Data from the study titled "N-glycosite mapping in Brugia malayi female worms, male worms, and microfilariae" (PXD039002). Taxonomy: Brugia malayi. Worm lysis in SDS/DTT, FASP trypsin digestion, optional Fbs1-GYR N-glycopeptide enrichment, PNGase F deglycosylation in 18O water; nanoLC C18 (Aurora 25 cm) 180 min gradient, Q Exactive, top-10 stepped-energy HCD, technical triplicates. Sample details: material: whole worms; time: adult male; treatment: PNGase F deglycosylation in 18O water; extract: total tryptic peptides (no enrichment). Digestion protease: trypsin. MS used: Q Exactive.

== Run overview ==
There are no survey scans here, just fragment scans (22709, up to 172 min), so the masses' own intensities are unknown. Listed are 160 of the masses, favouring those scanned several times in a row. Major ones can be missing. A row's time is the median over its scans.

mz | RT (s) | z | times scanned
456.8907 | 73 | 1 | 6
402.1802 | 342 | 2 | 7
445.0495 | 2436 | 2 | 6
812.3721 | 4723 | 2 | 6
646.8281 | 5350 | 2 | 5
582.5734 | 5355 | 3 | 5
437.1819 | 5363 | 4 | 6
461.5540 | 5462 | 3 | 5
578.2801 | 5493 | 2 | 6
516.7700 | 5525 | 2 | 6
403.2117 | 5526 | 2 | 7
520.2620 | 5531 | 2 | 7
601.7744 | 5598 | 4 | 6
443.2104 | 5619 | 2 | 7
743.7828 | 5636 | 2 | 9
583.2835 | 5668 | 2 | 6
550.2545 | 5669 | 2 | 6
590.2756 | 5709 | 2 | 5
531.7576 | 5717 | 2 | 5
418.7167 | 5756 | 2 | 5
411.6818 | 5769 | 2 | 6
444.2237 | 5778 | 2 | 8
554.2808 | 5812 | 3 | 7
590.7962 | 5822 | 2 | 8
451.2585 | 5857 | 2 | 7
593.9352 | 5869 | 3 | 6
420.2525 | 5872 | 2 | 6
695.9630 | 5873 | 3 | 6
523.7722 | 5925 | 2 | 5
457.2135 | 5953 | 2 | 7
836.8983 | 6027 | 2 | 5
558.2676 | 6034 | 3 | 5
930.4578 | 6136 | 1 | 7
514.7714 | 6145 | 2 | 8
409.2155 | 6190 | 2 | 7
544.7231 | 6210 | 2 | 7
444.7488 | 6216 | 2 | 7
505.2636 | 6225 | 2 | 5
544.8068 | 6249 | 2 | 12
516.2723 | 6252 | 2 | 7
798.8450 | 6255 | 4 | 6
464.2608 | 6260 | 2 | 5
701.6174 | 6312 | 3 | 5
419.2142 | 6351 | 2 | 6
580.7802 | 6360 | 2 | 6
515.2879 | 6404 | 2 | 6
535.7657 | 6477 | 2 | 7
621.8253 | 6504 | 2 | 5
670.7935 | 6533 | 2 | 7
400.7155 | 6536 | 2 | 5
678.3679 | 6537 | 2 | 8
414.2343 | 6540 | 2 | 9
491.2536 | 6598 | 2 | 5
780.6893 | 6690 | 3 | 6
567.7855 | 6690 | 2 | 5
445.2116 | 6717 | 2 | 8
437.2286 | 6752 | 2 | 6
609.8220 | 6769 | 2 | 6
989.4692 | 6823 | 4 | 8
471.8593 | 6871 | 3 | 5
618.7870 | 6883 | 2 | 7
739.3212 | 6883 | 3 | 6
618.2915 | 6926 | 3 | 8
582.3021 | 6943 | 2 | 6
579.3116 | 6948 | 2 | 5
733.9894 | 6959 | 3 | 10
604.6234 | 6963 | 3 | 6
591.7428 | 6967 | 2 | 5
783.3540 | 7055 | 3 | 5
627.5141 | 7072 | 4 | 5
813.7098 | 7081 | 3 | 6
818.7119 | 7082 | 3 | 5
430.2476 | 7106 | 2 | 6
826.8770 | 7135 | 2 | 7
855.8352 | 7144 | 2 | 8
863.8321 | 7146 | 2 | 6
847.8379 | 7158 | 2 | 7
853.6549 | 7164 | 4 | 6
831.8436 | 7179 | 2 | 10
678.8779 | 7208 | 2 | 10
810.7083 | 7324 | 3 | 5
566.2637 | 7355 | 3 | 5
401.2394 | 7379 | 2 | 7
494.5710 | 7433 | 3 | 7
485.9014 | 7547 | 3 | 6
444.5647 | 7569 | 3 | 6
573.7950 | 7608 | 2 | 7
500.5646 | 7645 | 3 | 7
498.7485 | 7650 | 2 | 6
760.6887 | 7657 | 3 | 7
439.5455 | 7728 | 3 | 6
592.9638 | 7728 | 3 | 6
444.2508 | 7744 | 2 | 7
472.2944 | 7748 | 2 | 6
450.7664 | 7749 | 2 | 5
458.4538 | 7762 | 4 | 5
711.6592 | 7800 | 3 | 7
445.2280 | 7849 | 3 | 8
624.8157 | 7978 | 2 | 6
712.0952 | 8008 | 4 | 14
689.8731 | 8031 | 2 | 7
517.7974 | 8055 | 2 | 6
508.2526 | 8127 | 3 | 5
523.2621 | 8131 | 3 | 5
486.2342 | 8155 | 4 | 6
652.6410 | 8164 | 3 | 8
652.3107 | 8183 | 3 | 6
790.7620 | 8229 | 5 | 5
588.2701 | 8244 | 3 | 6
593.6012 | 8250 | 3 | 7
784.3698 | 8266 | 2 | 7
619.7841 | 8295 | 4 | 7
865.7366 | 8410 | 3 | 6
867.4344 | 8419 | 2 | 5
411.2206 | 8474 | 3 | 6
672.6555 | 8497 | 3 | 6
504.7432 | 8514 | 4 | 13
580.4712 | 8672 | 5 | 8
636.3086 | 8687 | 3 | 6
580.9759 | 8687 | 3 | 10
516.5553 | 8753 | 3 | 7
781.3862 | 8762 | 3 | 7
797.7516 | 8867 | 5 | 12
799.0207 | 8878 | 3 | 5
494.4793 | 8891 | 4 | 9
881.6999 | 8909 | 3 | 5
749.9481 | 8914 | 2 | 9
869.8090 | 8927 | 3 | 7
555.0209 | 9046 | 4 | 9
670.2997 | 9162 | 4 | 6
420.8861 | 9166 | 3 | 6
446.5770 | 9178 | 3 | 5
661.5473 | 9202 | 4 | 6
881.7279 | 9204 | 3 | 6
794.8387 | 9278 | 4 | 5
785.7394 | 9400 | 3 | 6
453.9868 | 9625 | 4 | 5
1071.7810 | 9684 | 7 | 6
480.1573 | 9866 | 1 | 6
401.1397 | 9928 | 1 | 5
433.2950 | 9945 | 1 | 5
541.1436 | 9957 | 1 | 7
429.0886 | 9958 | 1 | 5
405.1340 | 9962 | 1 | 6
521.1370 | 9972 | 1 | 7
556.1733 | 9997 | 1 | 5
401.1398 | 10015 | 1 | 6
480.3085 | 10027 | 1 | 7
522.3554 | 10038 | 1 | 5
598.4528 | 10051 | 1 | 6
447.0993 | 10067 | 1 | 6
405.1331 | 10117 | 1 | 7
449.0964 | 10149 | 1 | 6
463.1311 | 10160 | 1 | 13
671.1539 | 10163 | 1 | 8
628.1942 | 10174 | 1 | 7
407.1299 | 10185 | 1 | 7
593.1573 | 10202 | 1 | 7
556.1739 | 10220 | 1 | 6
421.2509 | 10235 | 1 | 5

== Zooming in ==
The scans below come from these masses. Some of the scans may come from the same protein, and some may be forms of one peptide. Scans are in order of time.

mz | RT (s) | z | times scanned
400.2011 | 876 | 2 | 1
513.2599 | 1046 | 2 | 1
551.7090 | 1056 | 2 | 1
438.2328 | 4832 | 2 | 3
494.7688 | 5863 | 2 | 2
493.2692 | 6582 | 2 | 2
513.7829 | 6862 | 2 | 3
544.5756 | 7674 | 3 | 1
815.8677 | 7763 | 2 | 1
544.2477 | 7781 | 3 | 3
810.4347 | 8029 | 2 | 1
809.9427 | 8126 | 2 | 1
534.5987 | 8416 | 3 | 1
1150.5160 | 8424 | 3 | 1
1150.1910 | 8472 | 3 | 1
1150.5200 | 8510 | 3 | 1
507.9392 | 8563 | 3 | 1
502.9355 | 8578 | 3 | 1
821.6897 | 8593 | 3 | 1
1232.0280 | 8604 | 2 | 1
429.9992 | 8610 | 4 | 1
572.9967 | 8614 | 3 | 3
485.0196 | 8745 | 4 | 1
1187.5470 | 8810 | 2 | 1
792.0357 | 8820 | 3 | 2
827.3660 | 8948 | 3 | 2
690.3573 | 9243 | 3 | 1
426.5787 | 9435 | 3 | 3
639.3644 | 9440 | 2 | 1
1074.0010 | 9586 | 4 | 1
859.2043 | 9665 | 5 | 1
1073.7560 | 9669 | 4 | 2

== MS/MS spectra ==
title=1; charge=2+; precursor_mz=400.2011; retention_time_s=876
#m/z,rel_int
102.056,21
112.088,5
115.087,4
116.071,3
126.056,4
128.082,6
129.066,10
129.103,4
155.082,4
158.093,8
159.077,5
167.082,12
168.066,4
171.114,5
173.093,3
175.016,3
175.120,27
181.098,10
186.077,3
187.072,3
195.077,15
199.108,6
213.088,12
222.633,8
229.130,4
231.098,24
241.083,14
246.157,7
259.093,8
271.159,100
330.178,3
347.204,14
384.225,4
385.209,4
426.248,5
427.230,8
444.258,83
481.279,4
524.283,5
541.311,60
Call: EEPPTAR - 99%
Source protein: UNC-52/Perlecan, putative (Bm8494, A0A4E9FES7)
Peak identities:
271.159  y5^2+
444.258  y4
541.311  y5
175.120  y1
231.098  a2
102.056  a1
241.083  b2-18
347.204  y3
181.098  int PT-18
259.093  b2
222.633  y4^2+
427.230  y4-17
158.093  y1-17
246.157  y2
199.108  int PT
524.283  y5-17
171.114  int PT-28
426.248  y4-18
112.088  imm(R-17)
155.082  int TA-18
229.130  y2-17
330.178  y3-17
173.093  int TA

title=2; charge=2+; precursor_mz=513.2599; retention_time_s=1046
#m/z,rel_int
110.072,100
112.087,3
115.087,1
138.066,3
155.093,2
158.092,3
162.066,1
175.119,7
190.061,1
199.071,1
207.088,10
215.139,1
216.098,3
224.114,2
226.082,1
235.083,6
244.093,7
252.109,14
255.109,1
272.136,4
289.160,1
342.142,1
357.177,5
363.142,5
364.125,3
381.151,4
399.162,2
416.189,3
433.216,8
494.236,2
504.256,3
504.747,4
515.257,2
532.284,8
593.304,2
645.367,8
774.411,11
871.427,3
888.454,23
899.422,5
Call: HNELVGSNR - 99%
Source protein: UNC-52/Perlecan, putative (Bm8494, A0A4E9FES7)
Peak identities:
110.072  imm(H)
888.454  y8
252.109  b2
774.411  y7
645.367  y6
532.284  y5
433.216  y4
244.093  int NE
175.119  y1
235.083  b2-17
357.177  int NEL
363.142  b3-18
381.151  b3
504.747  prec-17^2+
272.136  y2-17
504.256  prec-18^2+
871.427  y8-17
158.092  y1-17
364.125  b3-17
112.087  imm(R-17)
216.098  int NE-28
416.189  y4-17
494.236  b4
224.114  a2
515.257  y5-17
593.304  b5
226.082  int NE-18
289.160  y2

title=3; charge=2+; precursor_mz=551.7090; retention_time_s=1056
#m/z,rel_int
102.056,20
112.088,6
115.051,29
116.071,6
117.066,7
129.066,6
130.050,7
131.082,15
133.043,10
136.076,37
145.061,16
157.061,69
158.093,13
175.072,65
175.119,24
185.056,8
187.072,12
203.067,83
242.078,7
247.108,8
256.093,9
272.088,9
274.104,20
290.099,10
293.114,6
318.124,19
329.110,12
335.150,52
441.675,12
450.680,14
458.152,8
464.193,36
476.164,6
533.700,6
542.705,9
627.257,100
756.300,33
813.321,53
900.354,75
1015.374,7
Call: SDSGEYEC(+57.02)R - 99%
Source protein: UNC-52/Perlecan, putative (Bm8494, A0A4E9FES7)
Peak identities:
627.257  y4
203.067  b2
900.354  y7
175.072  a2
813.321  y6
335.150  y2
136.076  imm(Y)
464.193  y3
756.300  y5
175.119  y1
274.104  int SGE
102.056  imm(E)
318.124  y2-17
145.061  int SG
450.680  y7^2+
158.093  y1-17
441.675  y7-18^2+
187.072  int GE
329.110  b4-18
290.099  b3
133.043  imm(C(cam))
272.088  b3-18
542.705  prec-18^2+
256.093  int SGE-18
458.152  b5-18
185.056  b2-18
1015.374  y8
117.066  int SG-28
476.164  b5
293.114  int EY
112.088  imm(R-17)

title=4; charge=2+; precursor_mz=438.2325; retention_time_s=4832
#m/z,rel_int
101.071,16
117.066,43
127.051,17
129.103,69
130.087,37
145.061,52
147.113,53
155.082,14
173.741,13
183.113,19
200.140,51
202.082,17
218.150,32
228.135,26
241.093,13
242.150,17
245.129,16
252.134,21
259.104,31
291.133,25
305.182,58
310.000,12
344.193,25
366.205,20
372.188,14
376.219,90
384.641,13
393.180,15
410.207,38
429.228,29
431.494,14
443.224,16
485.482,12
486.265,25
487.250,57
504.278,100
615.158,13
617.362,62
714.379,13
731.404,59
Call: GSNIQASAK - 99%
Source protein: UNC-52/Perlecan, putative (Bm8494, A0A4E9FES7)
Peak identities:
504.278  y5
376.219  y4
129.103  y1-18
617.362  y6
731.404  y7
305.182  y3
487.250  y5-17
147.113  y1
145.061  b2
200.140  y2-18
117.066  a2
130.087  y1-17
218.150  y2
259.104  b3
429.228  prec-18^2+
228.135  int NI
486.265  y5-18
344.193  a4
366.205  y7^2+
127.051  b2-18
202.082  int SN
242.150  int IQ
101.071  imm(Q)
443.224  int SNIQ
372.188  b4
241.093  b3-18
714.379  y7-17

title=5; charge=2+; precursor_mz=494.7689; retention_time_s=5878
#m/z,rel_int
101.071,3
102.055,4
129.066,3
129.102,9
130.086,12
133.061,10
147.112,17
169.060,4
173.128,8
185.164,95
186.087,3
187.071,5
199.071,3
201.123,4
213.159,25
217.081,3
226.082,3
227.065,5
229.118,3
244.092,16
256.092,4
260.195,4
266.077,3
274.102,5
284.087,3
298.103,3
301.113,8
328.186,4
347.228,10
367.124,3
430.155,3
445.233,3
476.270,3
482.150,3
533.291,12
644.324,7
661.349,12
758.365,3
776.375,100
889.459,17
Call: VIDQGESIK - 99%
Source protein: UNC-52/Perlecan, putative (Bm8494, A0A4E9FES7)
Peak identities:
776.375  y7
185.164  a2
213.159  b2
147.112  y1
889.459  y8
244.092  int DQ
130.086  y1-17
661.349  y6
533.291  y5
347.228  y3
129.102  y1-18
173.128  int SI-28
301.113  int DQG
644.324  y6-17
187.071  int GE
274.102  int GES
260.195  y2
102.055  imm(E)
201.123  int SI
169.060  int GE-18
328.186  b3
256.092  int GES-18
101.071  imm(Q)
186.087  int QG
758.365  y7-18
445.233  y8^2+
217.081  int ES
199.071  int ES-18
430.155  int DQGE
229.118  int ID
476.270  y4

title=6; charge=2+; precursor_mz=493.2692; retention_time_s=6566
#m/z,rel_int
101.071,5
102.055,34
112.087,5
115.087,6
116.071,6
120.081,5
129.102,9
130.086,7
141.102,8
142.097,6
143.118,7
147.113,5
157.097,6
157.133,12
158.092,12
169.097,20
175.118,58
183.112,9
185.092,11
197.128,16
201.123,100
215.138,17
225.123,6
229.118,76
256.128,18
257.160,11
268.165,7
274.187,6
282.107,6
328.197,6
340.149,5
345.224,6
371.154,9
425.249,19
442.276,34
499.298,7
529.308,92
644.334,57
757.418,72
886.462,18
Call: VEIDSPAVR - 99%
Source protein: UNC-52/Perlecan, putative (Bm8494, A0A4E9FES7)
Peak identities:
201.123  a2
529.308  y5
229.118  b2
757.418  y7
175.118  y1
644.334  y6
442.276  y4
102.055  imm(E)
169.097  int PA
425.249  y4-17
256.128  int SPA
886.462  y8
158.092  y1-17
257.160  y2-17
185.092  int SP
371.154  int DSPA
141.102  int PA-28
268.165  int PAV
157.097  int SP-28
328.197  y3-17
274.187  y2
345.224  y3
112.087  imm(R-17)

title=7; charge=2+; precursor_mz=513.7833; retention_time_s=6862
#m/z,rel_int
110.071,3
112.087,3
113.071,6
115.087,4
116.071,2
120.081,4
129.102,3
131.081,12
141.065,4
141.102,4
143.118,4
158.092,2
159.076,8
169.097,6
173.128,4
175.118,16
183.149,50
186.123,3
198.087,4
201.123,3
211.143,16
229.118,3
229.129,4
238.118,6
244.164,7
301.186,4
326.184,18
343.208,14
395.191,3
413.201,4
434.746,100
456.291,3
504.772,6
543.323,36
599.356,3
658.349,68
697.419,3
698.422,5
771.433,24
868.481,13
Call: GTPIDSLPAR - 99%
Source protein: UNC-52/Perlecan, putative (Bm8494, A0A4E9FES7)
Peak identities:
434.746  y8^2+
658.349  y6
183.149  int PI-28
543.323  y5
771.433  y7
326.184  y3-17
175.118  y1
211.143  int PI
343.208  y3
868.481  y8
131.081  a2
159.076  b2
169.097  int PA
238.118  b3-18
504.772  prec-18^2+
141.102  int PA-28
173.128  int SL-28
141.065  b2-18
229.129  y2-17
413.201  int PIDS
456.291  y4
201.123  int SL
229.118  int ID
112.087  imm(R-17)
158.092  y1-17

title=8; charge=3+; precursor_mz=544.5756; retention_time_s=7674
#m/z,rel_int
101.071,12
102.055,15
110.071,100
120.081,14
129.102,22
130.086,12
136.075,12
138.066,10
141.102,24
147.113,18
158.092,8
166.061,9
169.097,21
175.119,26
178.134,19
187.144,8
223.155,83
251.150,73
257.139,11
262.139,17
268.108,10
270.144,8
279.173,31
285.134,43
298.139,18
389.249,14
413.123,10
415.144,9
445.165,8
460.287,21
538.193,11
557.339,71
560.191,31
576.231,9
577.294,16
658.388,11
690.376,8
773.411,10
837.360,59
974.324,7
Call: FHC(+57.02)DPN(+0.98)SDTPATIR - 95%
Source protein: UNC-52/Perlecan, putative (Bm8494, A0A4E9FES7)
Peak identities:
110.071  imm(H)
557.339  y5
285.134  b2
560.191  b4
279.173  y5^2+
175.119  y1
141.102  int PA-28
460.287  y4
169.097  int PA
389.249  y3
120.081  imm(F)
658.388  y6
257.139  a2
538.193  b9^2+
773.411  y7
413.123  int HC(+57.02)D
415.144  int DPN(+0.98)S
158.092  y1-17
270.144  int TPA
445.165  b3
974.324  b8

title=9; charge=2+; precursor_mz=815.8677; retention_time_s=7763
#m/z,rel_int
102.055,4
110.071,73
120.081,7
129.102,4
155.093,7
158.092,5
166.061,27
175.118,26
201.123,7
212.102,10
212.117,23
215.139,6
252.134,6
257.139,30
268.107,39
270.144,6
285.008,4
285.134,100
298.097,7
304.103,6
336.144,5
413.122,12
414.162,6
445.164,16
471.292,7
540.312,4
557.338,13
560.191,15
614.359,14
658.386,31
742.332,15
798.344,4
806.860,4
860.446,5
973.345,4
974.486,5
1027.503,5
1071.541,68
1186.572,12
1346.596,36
Against scan 8, the neutral mass is about 0.98 Da lighter. Recurring here: scan 8's b2, b3, b4, y1, y5 and y6. Moved by the same mass: that scan's b8 to 973.345.
Call: FHC(+57.02)DPNSDTPATIR - 99%
Source protein: UNC-52/Perlecan, putative (Bm8494, A0A4E9FES7)
Peak identities:
285.134  b2
110.071  imm(H)
1071.541  y10
1346.596  y12
658.386  y6
257.139  a2
175.118  y1
445.164  b3
560.191  b4
742.332  y13^2+
557.338  y5
413.122  int HC(+57.02)D
1186.572  y11
212.102  int PN
120.081  imm(F)
298.097  int HC(+57.02)
270.144  int TPA
252.134  int TPA-18
215.139  int TI
414.162  int DPNS
860.446  y8
158.092  y1-17
974.486  y9
973.345  b8
806.860  prec-18^2+
540.312  y5-17

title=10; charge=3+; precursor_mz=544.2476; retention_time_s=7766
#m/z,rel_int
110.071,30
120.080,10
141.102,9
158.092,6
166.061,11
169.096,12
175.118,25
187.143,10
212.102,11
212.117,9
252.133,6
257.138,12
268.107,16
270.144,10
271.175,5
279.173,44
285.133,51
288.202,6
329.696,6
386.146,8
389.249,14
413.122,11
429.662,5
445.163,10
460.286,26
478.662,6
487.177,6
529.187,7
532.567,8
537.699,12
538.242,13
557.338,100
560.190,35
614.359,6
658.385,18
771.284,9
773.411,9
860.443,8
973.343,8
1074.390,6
The same neutral mass as scan 9, at another charge and at about the same time. Recurring here: scan 9's b2, b3, b4, b8, y1, y5, y6 and y8.
Call: FHC(+57.02)DPNSDTPATIR - 99%
Source protein: UNC-52/Perlecan, putative (Bm8494, A0A4E9FES7)
Peak identities:
557.338  y5
285.133  b2
279.173  y5^2+
560.190  b4
110.071  imm(H)
460.286  y4
175.118  y1
658.385  y6
389.249  y3
538.242  prec-18^3+
257.138  a2
537.699  b9^2+
169.096  int PA
413.122  int HC(+57.02)D
212.102  int PN
445.163  b3
270.144  int TPA
120.080  imm(F)
771.284  b6
141.102  int PA-28
773.411  y7
973.343  b8
860.443  y8
386.146  b6^2+
529.187  b9-17^2+
329.696  y6^2+
252.133  int TPA-18
1074.390  b9
478.662  b8-17^2+
288.202  y2
487.177  b8^2+
158.092  y1-17
429.662  b7^2+
271.175  y2-17

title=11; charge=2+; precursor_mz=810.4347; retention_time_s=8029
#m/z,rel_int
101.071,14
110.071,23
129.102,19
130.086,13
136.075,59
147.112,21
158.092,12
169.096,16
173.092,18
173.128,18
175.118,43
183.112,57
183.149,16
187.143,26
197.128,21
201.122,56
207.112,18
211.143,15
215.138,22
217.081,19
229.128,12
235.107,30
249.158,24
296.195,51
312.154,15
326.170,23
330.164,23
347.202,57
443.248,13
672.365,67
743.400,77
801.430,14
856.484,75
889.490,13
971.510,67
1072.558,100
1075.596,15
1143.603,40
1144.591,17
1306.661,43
Call: VTIYATN(+0.98)LAPLDTAR - 99%
Source protein: UNC-52/Perlecan, putative (Bm8494, A0A4E9FES7)
Peak identities:
1072.558  y10
743.400  y7
856.484  y8
971.510  y9
672.365  y6
136.075  imm(Y)
183.112  b2-18
347.202  y3
201.122  b2
296.195  b3-18
1306.661  y12
175.118  y1
1143.603  y11
235.107  int YA
187.143  int TI-28
330.164  int TN(+0.98)L
326.170  int PLD
215.138  int TI
197.128  int TI-18
217.081  int TN(+0.98)
207.112  int YA-28
173.092  int AT
173.128  a2
183.149  int PL-28
169.096  int AP
312.154  int TN(+0.98)L-18
211.143  int PL
801.430  prec-18^2+
158.092  y1-17
229.128  y2-17

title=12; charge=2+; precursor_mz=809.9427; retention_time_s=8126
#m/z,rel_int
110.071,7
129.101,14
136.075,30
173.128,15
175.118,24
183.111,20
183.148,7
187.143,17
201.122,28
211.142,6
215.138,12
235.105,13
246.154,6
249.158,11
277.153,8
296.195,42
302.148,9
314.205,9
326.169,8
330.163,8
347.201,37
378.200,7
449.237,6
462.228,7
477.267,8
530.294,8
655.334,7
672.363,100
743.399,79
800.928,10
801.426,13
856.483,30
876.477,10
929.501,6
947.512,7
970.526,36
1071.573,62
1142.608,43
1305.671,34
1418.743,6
Compared with scan 11, the neutral mass is about 0.98 Da lighter. Shared peaks include that scan's b2, y1, y3, y6, y7 and y8. Moved by the same mass: that scan's y9 to 970.526, y10 to 1071.573, y11 to 1142.608, y12 to 1305.671.
Call: VTIYATNLAPLDTAR - 99%
Source protein: UNC-52/Perlecan, putative (Bm8494, A0A4E9FES7)
Peak identities:
672.363  y6
743.399  y7
1071.573  y10
1142.608  y11
296.195  b3-18
347.201  y3
970.526  y9
1305.671  y12
856.483  y8
136.075  imm(Y)
201.122  b2
175.118  y1
183.111  b2-18
187.143  int TI-28
173.128  a2
801.426  prec-17^2+
235.105  int YA
215.138  int TI
249.158  int IY-28
876.477  b8
800.928  prec-18^2+
314.205  b3
530.294  b5-18
330.163  int LDT
326.169  int PLD
277.153  int IY
477.267  b4
462.228  y4
655.334  y6-17
183.148  int PL-28
378.200  int TIY
947.512  b9
1418.743  y13
449.237  int TIYA
211.142  int PL
929.501  b9-18
246.154  y2

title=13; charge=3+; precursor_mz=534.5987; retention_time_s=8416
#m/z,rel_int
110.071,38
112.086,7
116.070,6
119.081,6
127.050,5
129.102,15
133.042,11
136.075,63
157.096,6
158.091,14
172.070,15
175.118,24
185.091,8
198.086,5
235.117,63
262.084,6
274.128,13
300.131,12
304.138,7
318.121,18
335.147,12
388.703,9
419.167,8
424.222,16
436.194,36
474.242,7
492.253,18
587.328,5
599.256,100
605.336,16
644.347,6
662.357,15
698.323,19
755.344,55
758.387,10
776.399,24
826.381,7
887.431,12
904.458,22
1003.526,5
Call: HPSIGLGNAGVYTC(+57.02)R - 99%
Source protein: UNC-52/Perlecan, putative (Bm8494, A0A4E9FES7)
Peak identities:
599.256  y4
235.117  b2
136.075  imm(Y)
755.344  y6
110.071  imm(H)
436.194  y3
175.118  y1
776.399  b8
904.458  b10
698.323  y5
318.121  y2-17
492.253  b5
424.222  b9^2+
605.336  b6
172.070  int GN
129.102  int GV-28
662.357  b7
158.091  y1-17
887.431  b10-17
335.147  y2
300.131  y4^2+
133.042  imm(C(cam))
758.387  b8-18
388.703  b8^2+
185.091  int PS
419.167  y3-17
304.138  b3-18
474.242  b5-18
826.381  y7
112.086  imm(R-17)
262.084  int TC(+57.02)
157.096  int GV
644.347  b7-18
587.328  b6-18
1003.526  b11

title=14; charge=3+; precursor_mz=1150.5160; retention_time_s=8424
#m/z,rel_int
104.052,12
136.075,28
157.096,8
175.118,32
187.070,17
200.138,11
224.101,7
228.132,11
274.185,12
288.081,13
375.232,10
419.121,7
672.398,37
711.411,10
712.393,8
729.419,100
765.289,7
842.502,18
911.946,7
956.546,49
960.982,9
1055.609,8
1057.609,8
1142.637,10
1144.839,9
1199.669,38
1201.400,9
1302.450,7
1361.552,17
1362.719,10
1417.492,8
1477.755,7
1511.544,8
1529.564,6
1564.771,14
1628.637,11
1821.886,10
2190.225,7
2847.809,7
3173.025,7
Call: ADMN(+0.98)GDYTC(+57.02)TATNIVGEASDYGSVNIGPSLTVR - 85%; something unlisted - 15%
Source protein: UNC-52/Perlecan, putative (Bm8494, A0A4E9FES7)
Peak identities:
729.419  y7
956.546  y9
1199.669  y12
672.398  y6
175.118  y1
136.075  imm(Y)
842.502  y8
187.070  b2
1564.771  y15
288.081  int N(+0.98)GD
274.185  y2
104.052  imm(M)
200.138  int NI-28
228.132  int NI
1628.637  b15
1362.719  y13
1142.637  y11
375.232  y3
1821.886  y18
711.411  y7-18
1201.400  b11
1144.839  prec-17^3+
960.982  y19^2+
1511.544  b14-18
712.393  y7-17
157.096  int VG
1055.609  y10
419.121  int DMN(+0.98)G
1302.450  b12
1477.755  y14
1529.564  b14

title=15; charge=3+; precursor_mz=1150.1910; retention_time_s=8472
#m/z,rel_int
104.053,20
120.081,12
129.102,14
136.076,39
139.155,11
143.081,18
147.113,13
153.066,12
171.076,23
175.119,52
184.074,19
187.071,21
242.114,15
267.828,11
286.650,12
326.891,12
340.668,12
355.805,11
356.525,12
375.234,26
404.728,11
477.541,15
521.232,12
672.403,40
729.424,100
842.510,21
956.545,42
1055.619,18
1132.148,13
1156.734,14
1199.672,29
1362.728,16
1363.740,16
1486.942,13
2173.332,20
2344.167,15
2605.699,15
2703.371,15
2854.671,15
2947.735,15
Compared with scan 14, this peptide measures about 0.97 Da lighter. Shared peaks include scan 14's y3, y6, y7, y8, y9, y10, y12 and y13.
Call: ADMNGDYTC(+57.02)TATNIVGEASDYGSVNIGPSLTVR - 90%
Source protein: UNC-52/Perlecan, putative (Bm8494, A0A4E9FES7)
Peak identities:
729.424  y7
175.119  y1
956.545  y9
672.403  y6
136.076  imm(Y)
1199.672  y12
375.234  y3
187.071  b2
842.510  y8
104.053  imm(M)
1055.619  y10
1363.740  y13 isotope
1362.728  y13
242.114  int GPS

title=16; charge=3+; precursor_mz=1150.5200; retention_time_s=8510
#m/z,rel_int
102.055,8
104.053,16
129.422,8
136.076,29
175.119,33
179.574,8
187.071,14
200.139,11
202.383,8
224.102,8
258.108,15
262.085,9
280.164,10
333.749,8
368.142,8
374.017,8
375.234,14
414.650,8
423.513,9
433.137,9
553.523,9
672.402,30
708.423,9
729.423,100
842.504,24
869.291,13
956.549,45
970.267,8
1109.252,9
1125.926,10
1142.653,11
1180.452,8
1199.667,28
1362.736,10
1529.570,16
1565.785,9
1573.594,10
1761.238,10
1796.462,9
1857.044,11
Same precursor as scan 14. Shared peaks include scan 14's y3, y6, y7, y8, y9, y11, y12 and y13.
Call: ADMN(+0.98)GDYTC(+57.02)TATNIVGEASDYGSVNIGPSLTVR - 85%; something unlisted - 15%
Source protein: UNC-52/Perlecan, putative (Bm8494, A0A4E9FES7)
Peak identities:
729.423  y7
956.549  y9
175.119  y1
672.402  y6
136.076  imm(Y)
1199.667  y12
842.504  y8
1529.570  b14
104.053  imm(M)
258.108  int GEA
187.071  b2
375.234  y3
869.291  b8
1142.653  y11
1362.736  y13
262.085  int TC(+57.02)
433.137  b4
102.055  imm(E)

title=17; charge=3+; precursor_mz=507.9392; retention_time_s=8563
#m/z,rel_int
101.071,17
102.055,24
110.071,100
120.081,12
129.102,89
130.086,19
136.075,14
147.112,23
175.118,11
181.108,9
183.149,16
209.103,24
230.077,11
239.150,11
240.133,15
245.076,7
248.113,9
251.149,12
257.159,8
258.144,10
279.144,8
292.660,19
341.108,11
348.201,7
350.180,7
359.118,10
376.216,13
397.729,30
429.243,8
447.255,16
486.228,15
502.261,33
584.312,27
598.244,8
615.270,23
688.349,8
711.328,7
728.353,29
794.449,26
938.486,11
Call: KQNDELPIHATQK - 99%
Source protein: UNC-52/Perlecan, putative (Bm8494, A0A4E9FES7)
Peak identities:
110.071  imm(H)
129.102  y1-18
502.261  prec-17^3+
397.729  y7^2+
728.353  b6
584.312  y5
794.449  y7
209.103  int HA
102.055  imm(E)
615.270  b5
147.112  y1
292.660  y5^2+
130.086  y1-17
101.071  imm(Q)
447.255  y4
240.133  b2-17
486.228  b4
376.216  y3
251.149  int IH
230.077  int ND
341.108  int NDE-18
938.486  b8
239.150  b2-18
258.144  y2-17
359.118  int NDE
181.108  int HA-28
429.243  y4-18
257.159  b2
688.349  b12^2+
598.244  b5-17
348.201  int PIH
711.328  b6-17
245.076  int DE

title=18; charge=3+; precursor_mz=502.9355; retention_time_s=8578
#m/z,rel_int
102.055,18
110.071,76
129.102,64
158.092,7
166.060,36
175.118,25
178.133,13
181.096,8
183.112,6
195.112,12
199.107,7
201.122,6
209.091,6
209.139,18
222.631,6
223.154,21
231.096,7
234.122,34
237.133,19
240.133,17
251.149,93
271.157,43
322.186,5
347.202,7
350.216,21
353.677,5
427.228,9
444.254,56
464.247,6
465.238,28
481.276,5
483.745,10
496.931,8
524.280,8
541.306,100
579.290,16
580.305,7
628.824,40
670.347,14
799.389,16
Against scan 1, this peptide measures about 707.40 Da heavier. Shared peaks include scan 1's y1, y3, y4, y4^2+, y5 and y5^2+.
Call: LHVTEKEEPPTAR - 99%
Source protein: UNC-52/Perlecan, putative (Bm8494, A0A4E9FES7)
Peak identities:
541.306  y5
251.149  b2
110.071  imm(H)
444.254  y4
271.157  y5^2+
628.824  y11^2+
465.238  y12^3+
175.118  y1
350.216  b3
223.154  a2
237.133  int HV
209.139  int HV-28
102.055  imm(E)
579.290  y10^2+
799.389  y7
670.347  y6
195.112  int PP
483.745  b8^2+
427.228  y4-17
496.931  prec-18^3+
524.280  y5-17
181.096  int PT-18
580.305  b5
231.096  int TE
158.092  y1-17
199.107  int PT
347.202  y3
183.112  int VT-18
464.247  y8^2+
222.631  y4^2+
201.122  int VT

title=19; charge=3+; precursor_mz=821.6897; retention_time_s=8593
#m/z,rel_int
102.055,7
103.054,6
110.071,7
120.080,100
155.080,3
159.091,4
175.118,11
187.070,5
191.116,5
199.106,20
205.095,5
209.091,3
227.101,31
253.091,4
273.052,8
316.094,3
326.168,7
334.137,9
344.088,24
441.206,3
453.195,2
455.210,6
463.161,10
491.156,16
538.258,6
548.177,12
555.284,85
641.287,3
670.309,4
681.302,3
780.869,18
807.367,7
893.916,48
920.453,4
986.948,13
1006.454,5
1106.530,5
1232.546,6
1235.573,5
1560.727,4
Call: C(+39.99)EAFGEPEPEVEWLHDPGPER - 75%; something unlisted - 25%
Source protein: UNC-52/Perlecan, putative (Bm8494, A0A4E9FES7), if the peptide is right
Peak identities:
120.080  imm(F)
555.284  y5
893.916  y15^2+
227.101  int EP
344.088  b3
199.106  int EP-28
780.869  y13^2+
491.156  b4
986.948  y17^2+
548.177  b5
175.118  y1
463.161  a4
334.137  int FGE
273.052  b2
807.367  y7
110.071  imm(H)
326.168  int PEV
102.055  imm(E)
455.210  int EPEV
538.258  y5-17
187.070  int GE
205.095  int FG
1235.573  y10
1106.530  y9
253.091  int HD
1560.727  y13
920.453  y8
159.091  imm(W)
670.309  y6
316.094  a3
441.206  y4-17
681.302  int PEPEVE
209.091  int EP-18
641.287  int PEVEW
155.080  int PG
453.195  int EPEP

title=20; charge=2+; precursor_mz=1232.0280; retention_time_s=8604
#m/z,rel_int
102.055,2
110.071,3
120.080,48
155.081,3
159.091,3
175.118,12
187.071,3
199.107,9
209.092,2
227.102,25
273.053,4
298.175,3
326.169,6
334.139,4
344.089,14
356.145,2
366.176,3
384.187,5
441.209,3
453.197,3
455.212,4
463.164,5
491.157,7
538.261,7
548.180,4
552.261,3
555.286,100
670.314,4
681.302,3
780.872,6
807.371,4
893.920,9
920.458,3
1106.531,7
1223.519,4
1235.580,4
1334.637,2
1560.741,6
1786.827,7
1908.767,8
Call: C(+39.99)EAFGEPEPEVEWLHDPGPER - 75%; something unlisted - 25%
Source protein: UNC-52/Perlecan, putative (Bm8494, A0A4E9FES7), if the peptide is right
Peak identities:
555.286  y5
120.080  imm(F)
227.102  int EP
344.089  b3
175.118  y1
893.920  y15^2+
199.107  int EP-28
1908.767  b16
538.261  y5-17
1786.827  y15
491.157  b4
1106.531  y9
1560.741  y13
780.872  y13^2+
326.169  int PEV
463.164  a4
384.187  y3-17
1235.580  y10
807.371  y7
1223.519  prec-17^2+
455.212  int EPEV
548.180  b5
273.053  b2
670.314  y6
334.139  int FGE
920.458  y8
155.081  int PG
453.197  int EPEP
110.071  imm(H)
159.091  imm(W)
441.209  y4-17
187.071  int GE
366.176  int LHD
681.302  int PEPEVE
552.261  int PEPEV
356.145  int EPE
209.092  int EP-18
1334.637  y11
102.055  imm(E)

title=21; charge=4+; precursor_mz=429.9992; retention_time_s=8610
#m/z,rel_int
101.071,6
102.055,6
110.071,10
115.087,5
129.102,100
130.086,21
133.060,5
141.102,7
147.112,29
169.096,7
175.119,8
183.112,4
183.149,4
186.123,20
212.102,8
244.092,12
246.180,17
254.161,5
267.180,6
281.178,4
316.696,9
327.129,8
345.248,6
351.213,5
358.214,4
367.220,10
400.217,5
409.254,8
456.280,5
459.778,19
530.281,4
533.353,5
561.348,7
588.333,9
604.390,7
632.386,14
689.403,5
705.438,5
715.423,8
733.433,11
Call: GKPPRPIATPNDQVVK - 90%
Source protein: UNC-52/Perlecan, putative (Bm8494, A0A4E9FES7)
Peak identities:
129.102  y1-18
147.112  y1
130.086  y1-17
186.123  b2
459.778  b9^2+
246.180  y2
632.386  int PPRPIA
588.333  y5
409.254  b8^2+
327.129  int PND
169.096  b2-17
561.348  int PPRPI
345.248  y3
101.071  imm(Q)
351.213  int PPR
456.280  y4-17
400.217  y7^2+

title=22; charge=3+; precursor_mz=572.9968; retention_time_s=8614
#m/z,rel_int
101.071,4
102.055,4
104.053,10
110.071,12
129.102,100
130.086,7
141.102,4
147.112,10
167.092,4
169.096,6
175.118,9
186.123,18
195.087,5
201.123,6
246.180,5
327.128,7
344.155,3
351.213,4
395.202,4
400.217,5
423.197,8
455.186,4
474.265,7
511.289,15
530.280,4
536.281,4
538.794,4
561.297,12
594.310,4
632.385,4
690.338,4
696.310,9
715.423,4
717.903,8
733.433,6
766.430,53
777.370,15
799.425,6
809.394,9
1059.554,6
Same neutral mass as scan 21, at another charge and at about the same time. Recurring here: scan 21's b2, y1, y2 and y7^2+.
Call: GKPPRPIATPNDQVVK - 90%
Source protein: UNC-52/Perlecan, putative (Bm8494, A0A4E9FES7)
Peak identities:
129.102  y1-18
766.430  y14^2+
186.123  b2
511.289  y14^3+
147.112  y1
717.903  y13^2+
130.086  y1-17
327.128  int PND
169.096  b2-17
799.425  y7
246.180  y2
400.217  y7^2+
632.385  int PPRPIA
455.186  int PNDQ
351.213  int PPR
101.071  imm(Q)

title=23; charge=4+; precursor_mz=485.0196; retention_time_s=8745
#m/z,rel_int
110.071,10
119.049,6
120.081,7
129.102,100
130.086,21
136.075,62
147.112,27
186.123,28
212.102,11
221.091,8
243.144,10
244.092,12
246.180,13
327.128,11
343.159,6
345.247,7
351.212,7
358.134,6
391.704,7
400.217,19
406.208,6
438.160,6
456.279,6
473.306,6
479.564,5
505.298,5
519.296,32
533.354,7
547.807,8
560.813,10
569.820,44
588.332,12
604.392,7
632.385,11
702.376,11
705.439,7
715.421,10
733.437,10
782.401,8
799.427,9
Against scan 22, this peptide measures about 220.08 Da heavier. The peaks in common include that scan's y1, y2, y7 and y7^2+. Shifted by that mass: scan 22's b2 to 406.208 (b4 here).
Call: YGGKPPRPIATPNDQVVK - 99%
Source protein: UNC-52/Perlecan, putative (Bm8494, A0A4E9FES7)
Peak identities:
129.102  y1-18
136.075  imm(Y)
569.820  b11^2+
519.296  b10^2+
186.123  int GK
147.112  y1
130.086  y1-17
400.217  y7^2+
246.180  y2
244.092  int DQ
588.332  y5
327.128  int PND
212.102  int PN
702.376  y6
632.385  int PPRPIA
243.144  int GGK
560.813  b11-18^2+
799.427  y7
782.401  y7-17
221.091  b2
351.212  int PPR
391.704  y7-17^2+
345.247  y3
456.279  y4-17
406.208  b4
473.306  y4
358.134  int NDQ
343.159  int DQV

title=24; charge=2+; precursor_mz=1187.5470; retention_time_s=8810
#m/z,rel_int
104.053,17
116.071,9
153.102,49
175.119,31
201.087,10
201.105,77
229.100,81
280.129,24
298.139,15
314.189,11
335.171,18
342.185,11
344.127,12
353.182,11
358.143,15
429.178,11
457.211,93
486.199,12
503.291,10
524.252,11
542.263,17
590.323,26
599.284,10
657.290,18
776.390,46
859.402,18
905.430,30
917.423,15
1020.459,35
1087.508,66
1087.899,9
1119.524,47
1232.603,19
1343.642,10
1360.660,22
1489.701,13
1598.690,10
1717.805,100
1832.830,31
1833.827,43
Call: EAPMIDPMEQIVDEGESSQIR - 99%
Source protein: UNC-52/Perlecan, putative (Bm8494, A0A4E9FES7)
Peak identities:
1717.805  y15
457.211  int PMID
229.100  int PM
201.105  int PM-28
1087.508  y19^2+
1119.524  y10
776.390  y7
1833.827  y16 isotope
1020.459  y9
1832.830  y16
175.119  y1
905.430  y8
590.323  y5
280.129  b3-18
1360.660  y12
1232.603  y11
859.402  y15^2+
657.290  b6
542.263  b5
104.053  imm(M)
298.139  b3
358.143  int PME
1489.701  y13
486.199  int PMEQ
344.127  int DPM
524.252  b5-18
429.178  b4
342.185  int PMI
1598.690  b14
503.291  y4
1343.642  y12-17
201.087  b2
599.284  int PMEQI

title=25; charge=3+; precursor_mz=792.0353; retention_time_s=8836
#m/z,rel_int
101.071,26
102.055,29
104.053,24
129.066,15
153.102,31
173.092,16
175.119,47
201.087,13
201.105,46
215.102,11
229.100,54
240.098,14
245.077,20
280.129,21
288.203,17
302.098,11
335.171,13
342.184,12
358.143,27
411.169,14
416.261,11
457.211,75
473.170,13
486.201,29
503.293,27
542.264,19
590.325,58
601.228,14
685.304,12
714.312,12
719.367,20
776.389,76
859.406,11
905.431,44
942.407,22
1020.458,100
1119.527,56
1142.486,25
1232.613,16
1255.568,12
Same neutral mass as scan 24, in a different charge state and at about the same time. Shared peaks include that scan's y4, y5, y7, y8, y9, y10, y11 and y15^2+.
Call: EAPMIDPMEQIVDEGESSQIR - 99%
Source protein: UNC-52/Perlecan, putative (Bm8494, A0A4E9FES7)
Peak identities:
1020.458  y9
776.389  y7
457.211  int PMID
590.325  y5
1119.527  y10
229.100  int PM
175.119  y1
201.105  int PM-28
905.431  y8
486.201  int PMEQ
102.055  a1
358.143  int PME
503.293  y4
101.071  imm(Q)
1142.486  b10
104.053  imm(M)
280.129  b3-18
719.367  y6
245.077  int DE
542.264  b5
288.203  y2
1232.613  y11
173.092  a2
411.169  b4-18
201.087  b2
473.170  int DPME
1255.568  b11
342.184  int PMI
685.304  int PMIDPM
416.261  y3
215.102  int VD
302.098  int DEG
859.406  y15^2+

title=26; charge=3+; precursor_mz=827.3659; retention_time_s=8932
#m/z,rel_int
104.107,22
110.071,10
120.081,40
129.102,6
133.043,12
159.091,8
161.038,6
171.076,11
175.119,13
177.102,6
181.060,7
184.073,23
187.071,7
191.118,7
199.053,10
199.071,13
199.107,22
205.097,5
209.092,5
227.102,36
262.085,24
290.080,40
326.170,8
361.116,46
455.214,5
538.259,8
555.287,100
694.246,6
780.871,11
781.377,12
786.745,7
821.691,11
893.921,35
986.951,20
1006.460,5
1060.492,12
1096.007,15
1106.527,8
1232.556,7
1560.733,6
Call: C(+57.02)EAFGEPEPEVEWLHDPGPER - 90%
Source protein: UNC-52/Perlecan, putative (Bm8494, A0A4E9FES7)
Peak identities:
555.287  y5
361.116  b3
120.081  imm(F)
290.080  b2
227.102  int EP
893.921  y15^2+
262.085  a2
199.107  int EP-28
986.951  y17^2+
1096.007  y19^2+
175.119  y1
781.377  y13^2+ isotope
133.043  a1
1060.492  y18^2+
780.871  y13^2+
821.691  prec-17^3+
110.071  imm(H)
1106.527  y9
159.091  imm(W)
538.259  y5-17
326.170  int PEV
187.071  int GE
177.102  int FG-28
694.246  b6
1560.733  y13
205.097  int FG
209.092  int EP-18
455.214  int EPEV

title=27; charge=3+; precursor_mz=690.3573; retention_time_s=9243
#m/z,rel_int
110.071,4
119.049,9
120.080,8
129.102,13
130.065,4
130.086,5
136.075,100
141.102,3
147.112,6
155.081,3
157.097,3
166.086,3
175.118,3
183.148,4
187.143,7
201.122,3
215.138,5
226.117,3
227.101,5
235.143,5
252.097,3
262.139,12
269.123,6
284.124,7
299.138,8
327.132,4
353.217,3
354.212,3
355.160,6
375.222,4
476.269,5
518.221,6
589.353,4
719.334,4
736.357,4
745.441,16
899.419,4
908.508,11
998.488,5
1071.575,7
Call: NGPLPEGAYVYYGVLTIDK - 99%
Source protein: UNC-52/Perlecan, putative (Bm8494, A0A4E9FES7)
Peak identities:
136.075  imm(Y)
745.441  y7
129.102  y1-18
262.139  y2
908.508  y8
299.138  int YY-28
1071.575  y9
284.124  int PEG
187.143  int LT-28
355.160  int PEGA
147.112  y1
269.123  b3
518.221  int PEGAY
476.269  y4
998.488  b10
227.101  int PE
215.138  int LT
130.086  y1-17
589.353  y5
375.222  y3
736.357  b8
899.419  b9
719.334  b8-17
327.132  int YY
252.097  b3-17
157.097  int GV
155.081  int GP

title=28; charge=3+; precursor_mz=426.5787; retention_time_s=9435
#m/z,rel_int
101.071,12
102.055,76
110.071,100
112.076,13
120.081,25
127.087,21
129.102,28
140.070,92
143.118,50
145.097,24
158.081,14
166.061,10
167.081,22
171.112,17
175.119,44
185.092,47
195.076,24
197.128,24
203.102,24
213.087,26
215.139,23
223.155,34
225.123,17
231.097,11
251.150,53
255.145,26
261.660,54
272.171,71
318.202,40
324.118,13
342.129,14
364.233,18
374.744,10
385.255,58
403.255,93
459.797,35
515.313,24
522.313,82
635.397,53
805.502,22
Call: ETELGILHLPR - 99%
Source protein: UNC-52/Perlecan, putative (Bm8494, A0A4E9FES7)
Peak identities:
110.071  imm(H)
403.255  y7^2+
522.313  y4
102.055  a1
272.171  y2
385.255  y3
261.660  y4^2+
635.397  y5
251.150  int LH
143.118  int LG-28
175.119  y1
318.202  y5^2+
459.797  y8^2+
223.155  int LH-28
213.087  b2-18
255.145  y2-17
515.313  y9-18^2+
203.102  a2
805.502  y7
364.233  int ILH
171.112  int LG
342.129  b3-18
231.097  b2
374.744  y6^2+

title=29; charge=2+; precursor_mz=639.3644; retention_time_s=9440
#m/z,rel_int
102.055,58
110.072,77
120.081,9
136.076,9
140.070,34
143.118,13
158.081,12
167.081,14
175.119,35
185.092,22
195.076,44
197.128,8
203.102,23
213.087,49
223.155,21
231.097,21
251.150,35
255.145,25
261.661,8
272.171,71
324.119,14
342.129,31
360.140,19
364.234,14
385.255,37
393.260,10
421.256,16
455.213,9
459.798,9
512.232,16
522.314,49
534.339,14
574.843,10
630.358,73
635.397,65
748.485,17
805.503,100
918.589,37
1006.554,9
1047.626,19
Same neutral mass as scan 28, at another charge and at about the same time. Shared peaks include that scan's b2, y1, y2, y3, y4, y5, y7 and y8^2+.
Call: ETELGILHLPR - 99%
Source protein: UNC-52/Perlecan, putative (Bm8494, A0A4E9FES7)
Peak identities:
805.503  y7
110.072  imm(H)
630.358  prec-18^2+
272.171  y2
635.397  y5
102.055  a1
213.087  b2-18
522.314  y4
385.255  y3
918.589  y8
251.150  int LH
175.119  y1
342.129  b3-18
255.145  y2-17
203.102  a2
223.155  int LH-28
231.097  b2
360.140  b3
1047.626  y9
748.485  y6
421.256  int GILH
512.232  b5-18
364.234  int ILH
574.843  y10^2+
455.213  b4-18
459.798  y8^2+
1006.554  b9

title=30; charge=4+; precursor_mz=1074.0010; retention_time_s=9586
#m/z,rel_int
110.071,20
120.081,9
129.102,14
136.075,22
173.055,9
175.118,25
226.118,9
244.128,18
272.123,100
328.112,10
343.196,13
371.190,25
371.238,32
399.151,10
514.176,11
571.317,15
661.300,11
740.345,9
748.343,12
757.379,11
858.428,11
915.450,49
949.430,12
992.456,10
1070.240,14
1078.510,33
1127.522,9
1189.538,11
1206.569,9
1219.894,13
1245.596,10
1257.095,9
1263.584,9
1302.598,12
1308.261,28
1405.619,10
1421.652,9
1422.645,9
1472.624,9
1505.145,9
Call: GDVVPEGNDLIIHSADHSHAGEYIC(+57.02)IATN(+0.98)QYGTGEAEPVR - 70%; GDVVPEGN(+0.98)DLIIHSADHSHAGEYIC(+57.02)IATNQYGTGEAEPVR - 10%; something unlisted - 20%
Source protein: UNC-52/Perlecan, putative (Bm8494, A0A4E9FES7), if the peptide is right
Peak identities (top candidate):
272.123  b3
915.450  y9
1078.510  y10
371.238  y3
371.190  b4
175.118  y1
136.075  imm(Y)
110.071  imm(H)
244.128  a3
571.317  y5
343.196  a4
757.379  y7
1189.538  y11-17
661.300  y12^2+
858.428  y8
1405.619  y13-17
1422.645  y13
1206.569  y11
173.055  b2

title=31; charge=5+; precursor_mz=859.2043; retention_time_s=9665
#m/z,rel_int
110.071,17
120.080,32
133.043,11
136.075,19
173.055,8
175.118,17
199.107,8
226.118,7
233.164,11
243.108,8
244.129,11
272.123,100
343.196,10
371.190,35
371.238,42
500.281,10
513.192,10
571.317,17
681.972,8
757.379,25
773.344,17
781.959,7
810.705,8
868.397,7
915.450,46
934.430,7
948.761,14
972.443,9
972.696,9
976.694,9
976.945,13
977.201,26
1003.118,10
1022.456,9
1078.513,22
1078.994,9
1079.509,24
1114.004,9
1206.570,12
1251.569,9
Call: GDVVPEGNDLIIHSADHSHAGEYIC(+57.02)IATNQYGTGEAEPVR - 90%
Source protein: UNC-52/Perlecan, putative (Bm8494, A0A4E9FES7)
Peak identities:
272.123  b3
915.450  y9
371.238  y3
371.190  b4
757.379  y7
1079.509  y10 isotope
1078.513  y10
136.075  imm(Y)
110.071  imm(H)
571.317  y5
175.118  y1
1206.570  y11
133.043  imm(C(cam))
244.129  a3
343.196  a4
513.192  int PEGND
500.281  y4
243.108  int NQ
173.055  b2

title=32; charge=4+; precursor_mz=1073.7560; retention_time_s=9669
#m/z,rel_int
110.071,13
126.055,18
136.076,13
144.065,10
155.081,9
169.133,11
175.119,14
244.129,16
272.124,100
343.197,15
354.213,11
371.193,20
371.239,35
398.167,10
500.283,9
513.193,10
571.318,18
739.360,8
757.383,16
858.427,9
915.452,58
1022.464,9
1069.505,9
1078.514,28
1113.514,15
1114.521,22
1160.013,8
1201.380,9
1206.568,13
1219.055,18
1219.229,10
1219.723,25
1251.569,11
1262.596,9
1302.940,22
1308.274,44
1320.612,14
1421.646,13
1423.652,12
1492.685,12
Same neutral mass as scan 31, at another charge and at about the same time. The peaks in common include that scan's y1, y3, y4, y5, y7, y9, y10 and y11.
Call: GDVVPEGNDLIIHSADHSHAGEYIC(+57.02)IATNQYGTGEAEPVR - 90%
Source protein: UNC-52/Perlecan, putative (Bm8494, A0A4E9FES7)
Peak identities:
272.124  b3
915.452  y9
371.239  y3
1078.514  y10
1114.521  y20^2+
371.193  b4
571.318  y5
244.129  a3
757.383  y7
343.197  a4
175.119  y1
1320.612  y12
1206.568  y11
110.071  imm(H)
136.076  imm(Y)
1423.652  y26^2+
1492.685  y14
354.213  y3-17
513.193  int PEGND
398.167  int PEGN
1069.505  prec-17^4+
500.283  y4
858.427  y8

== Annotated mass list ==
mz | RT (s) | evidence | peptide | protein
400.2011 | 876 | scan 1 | EEPPTAR | UNC-52/Perlecan, putative (A0A4E9FES7)
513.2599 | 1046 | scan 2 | HNELVGSNR | UNC-52/Perlecan, putative (A0A4E9FES7)
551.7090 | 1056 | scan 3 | SDSGEYEC(+57.02)R | UNC-52/Perlecan, putative (A0A4E9FES7)
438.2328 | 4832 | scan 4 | GSNIQASAK | UNC-52/Perlecan, putative (A0A4E9FES7)
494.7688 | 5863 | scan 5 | VIDQGESIK | UNC-52/Perlecan, putative (A0A4E9FES7)
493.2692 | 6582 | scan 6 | VEIDSPAVR | UNC-52/Perlecan, putative (A0A4E9FES7)
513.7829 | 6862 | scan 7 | GTPIDSLPAR | UNC-52/Perlecan, putative (A0A4E9FES7)
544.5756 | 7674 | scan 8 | FHC(+57.02)DPN(+0.98)SDTPATIR | UNC-52/Perlecan, putative (A0A4E9FES7)
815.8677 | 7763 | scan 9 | FHC(+57.02)DPNSDTPATIR | UNC-52/Perlecan, putative (A0A4E9FES7)
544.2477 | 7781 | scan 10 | FHC(+57.02)DPNSDTPATIR | UNC-52/Perlecan, putative (A0A4E9FES7)
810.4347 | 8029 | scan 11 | VTIYATN(+0.98)LAPLDTAR | UNC-52/Perlecan, putative (A0A4E9FES7)
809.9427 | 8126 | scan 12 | VTIYATNLAPLDTAR | UNC-52/Perlecan, putative (A0A4E9FES7)
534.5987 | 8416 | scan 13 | HPSIGLGNAGVYTC(+57.02)R | UNC-52/Perlecan, putative (A0A4E9FES7)
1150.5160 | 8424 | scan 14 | ADMN(+0.98)GDYTC(+57.02)TATNIVGEASDYGSVNIGPSLTVR | UNC-52/Perlecan, putative (A0A4E9FES7)
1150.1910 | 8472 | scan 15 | ADMNGDYTC(+57.02)TATNIVGEASDYGSVNIGPSLTVR | UNC-52/Perlecan, putative (A0A4E9FES7)
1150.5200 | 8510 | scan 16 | ADMN(+0.98)GDYTC(+57.02)TATNIVGEASDYGSVNIGPSLTVR | UNC-52/Perlecan, putative (A0A4E9FES7)
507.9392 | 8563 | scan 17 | KQNDELPIHATQK | UNC-52/Perlecan, putative (A0A4E9FES7)
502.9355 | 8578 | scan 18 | LHVTEKEEPPTAR | UNC-52/Perlecan, putative (A0A4E9FES7)
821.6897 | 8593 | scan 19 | C(+39.99)EAFGEPEPEVEWLHDPGPER (uncertain) | UNC-52/Perlecan, putative (A0A4E9FES7), if the peptide is right
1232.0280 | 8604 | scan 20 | C(+39.99)EAFGEPEPEVEWLHDPGPER (uncertain) | UNC-52/Perlecan, putative (A0A4E9FES7), if the peptide is right
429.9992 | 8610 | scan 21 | GKPPRPIATPNDQVVK | UNC-52/Perlecan, putative (A0A4E9FES7)
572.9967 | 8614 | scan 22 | GKPPRPIATPNDQVVK | UNC-52/Perlecan, putative (A0A4E9FES7)
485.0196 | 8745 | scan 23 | YGGKPPRPIATPNDQVVK | UNC-52/Perlecan, putative (A0A4E9FES7)
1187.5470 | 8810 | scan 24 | EAPMIDPMEQIVDEGESSQIR | UNC-52/Perlecan, putative (A0A4E9FES7)
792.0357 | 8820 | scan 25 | EAPMIDPMEQIVDEGESSQIR | UNC-52/Perlecan, putative (A0A4E9FES7)
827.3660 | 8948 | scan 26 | C(+57.02)EAFGEPEPEVEWLHDPGPER | UNC-52/Perlecan, putative (A0A4E9FES7)
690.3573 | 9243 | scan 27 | NGPLPEGAYVYYGVLTIDK | UNC-52/Perlecan, putative (A0A4E9FES7)
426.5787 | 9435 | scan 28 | ETELGILHLPR | UNC-52/Perlecan, putative (A0A4E9FES7)
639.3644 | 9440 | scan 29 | ETELGILHLPR | UNC-52/Perlecan, putative (A0A4E9FES7)
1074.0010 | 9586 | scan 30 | GDVVPEGNDLIIHSADHSHAGEYIC(+57.02)IATN(+0.98)QYGTGEAEPVR (uncertain) | UNC-52/Perlecan, putative (A0A4E9FES7), if the peptide is right
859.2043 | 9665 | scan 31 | GDVVPEGNDLIIHSADHSHAGEYIC(+57.02)IATNQYGTGEAEPVR | UNC-52/Perlecan, putative (A0A4E9FES7)
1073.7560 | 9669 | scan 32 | GDVVPEGNDLIIHSADHSHAGEYIC(+57.02)IATNQYGTGEAEPVR | UNC-52/Perlecan, putative (A0A4E9FES7)

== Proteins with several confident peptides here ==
- Scans 1, 2, 3, 4, 5, 6, 7, 8, 9, 10, 11, 12, 13, 14, 15, 16, 17, 18, 21, 22, 23, 24, 25, 26, 27, 28, 29, 31 and 32: 20 peptides of UNC-52/Perlecan, putative (Bm8494, A0A4E9FES7). These scans cover residues 1627-1647, 1663-1675, 1701-1710, 1757-1775, 1885-1902, 1909-1922, 1934-1986, 2043-2075, 2095-2115, 2134-2157, 2219-2229, 2233-2241 and 2245-2286 of its 3391 residues. Scans 19, 20 and 30 may belong here too.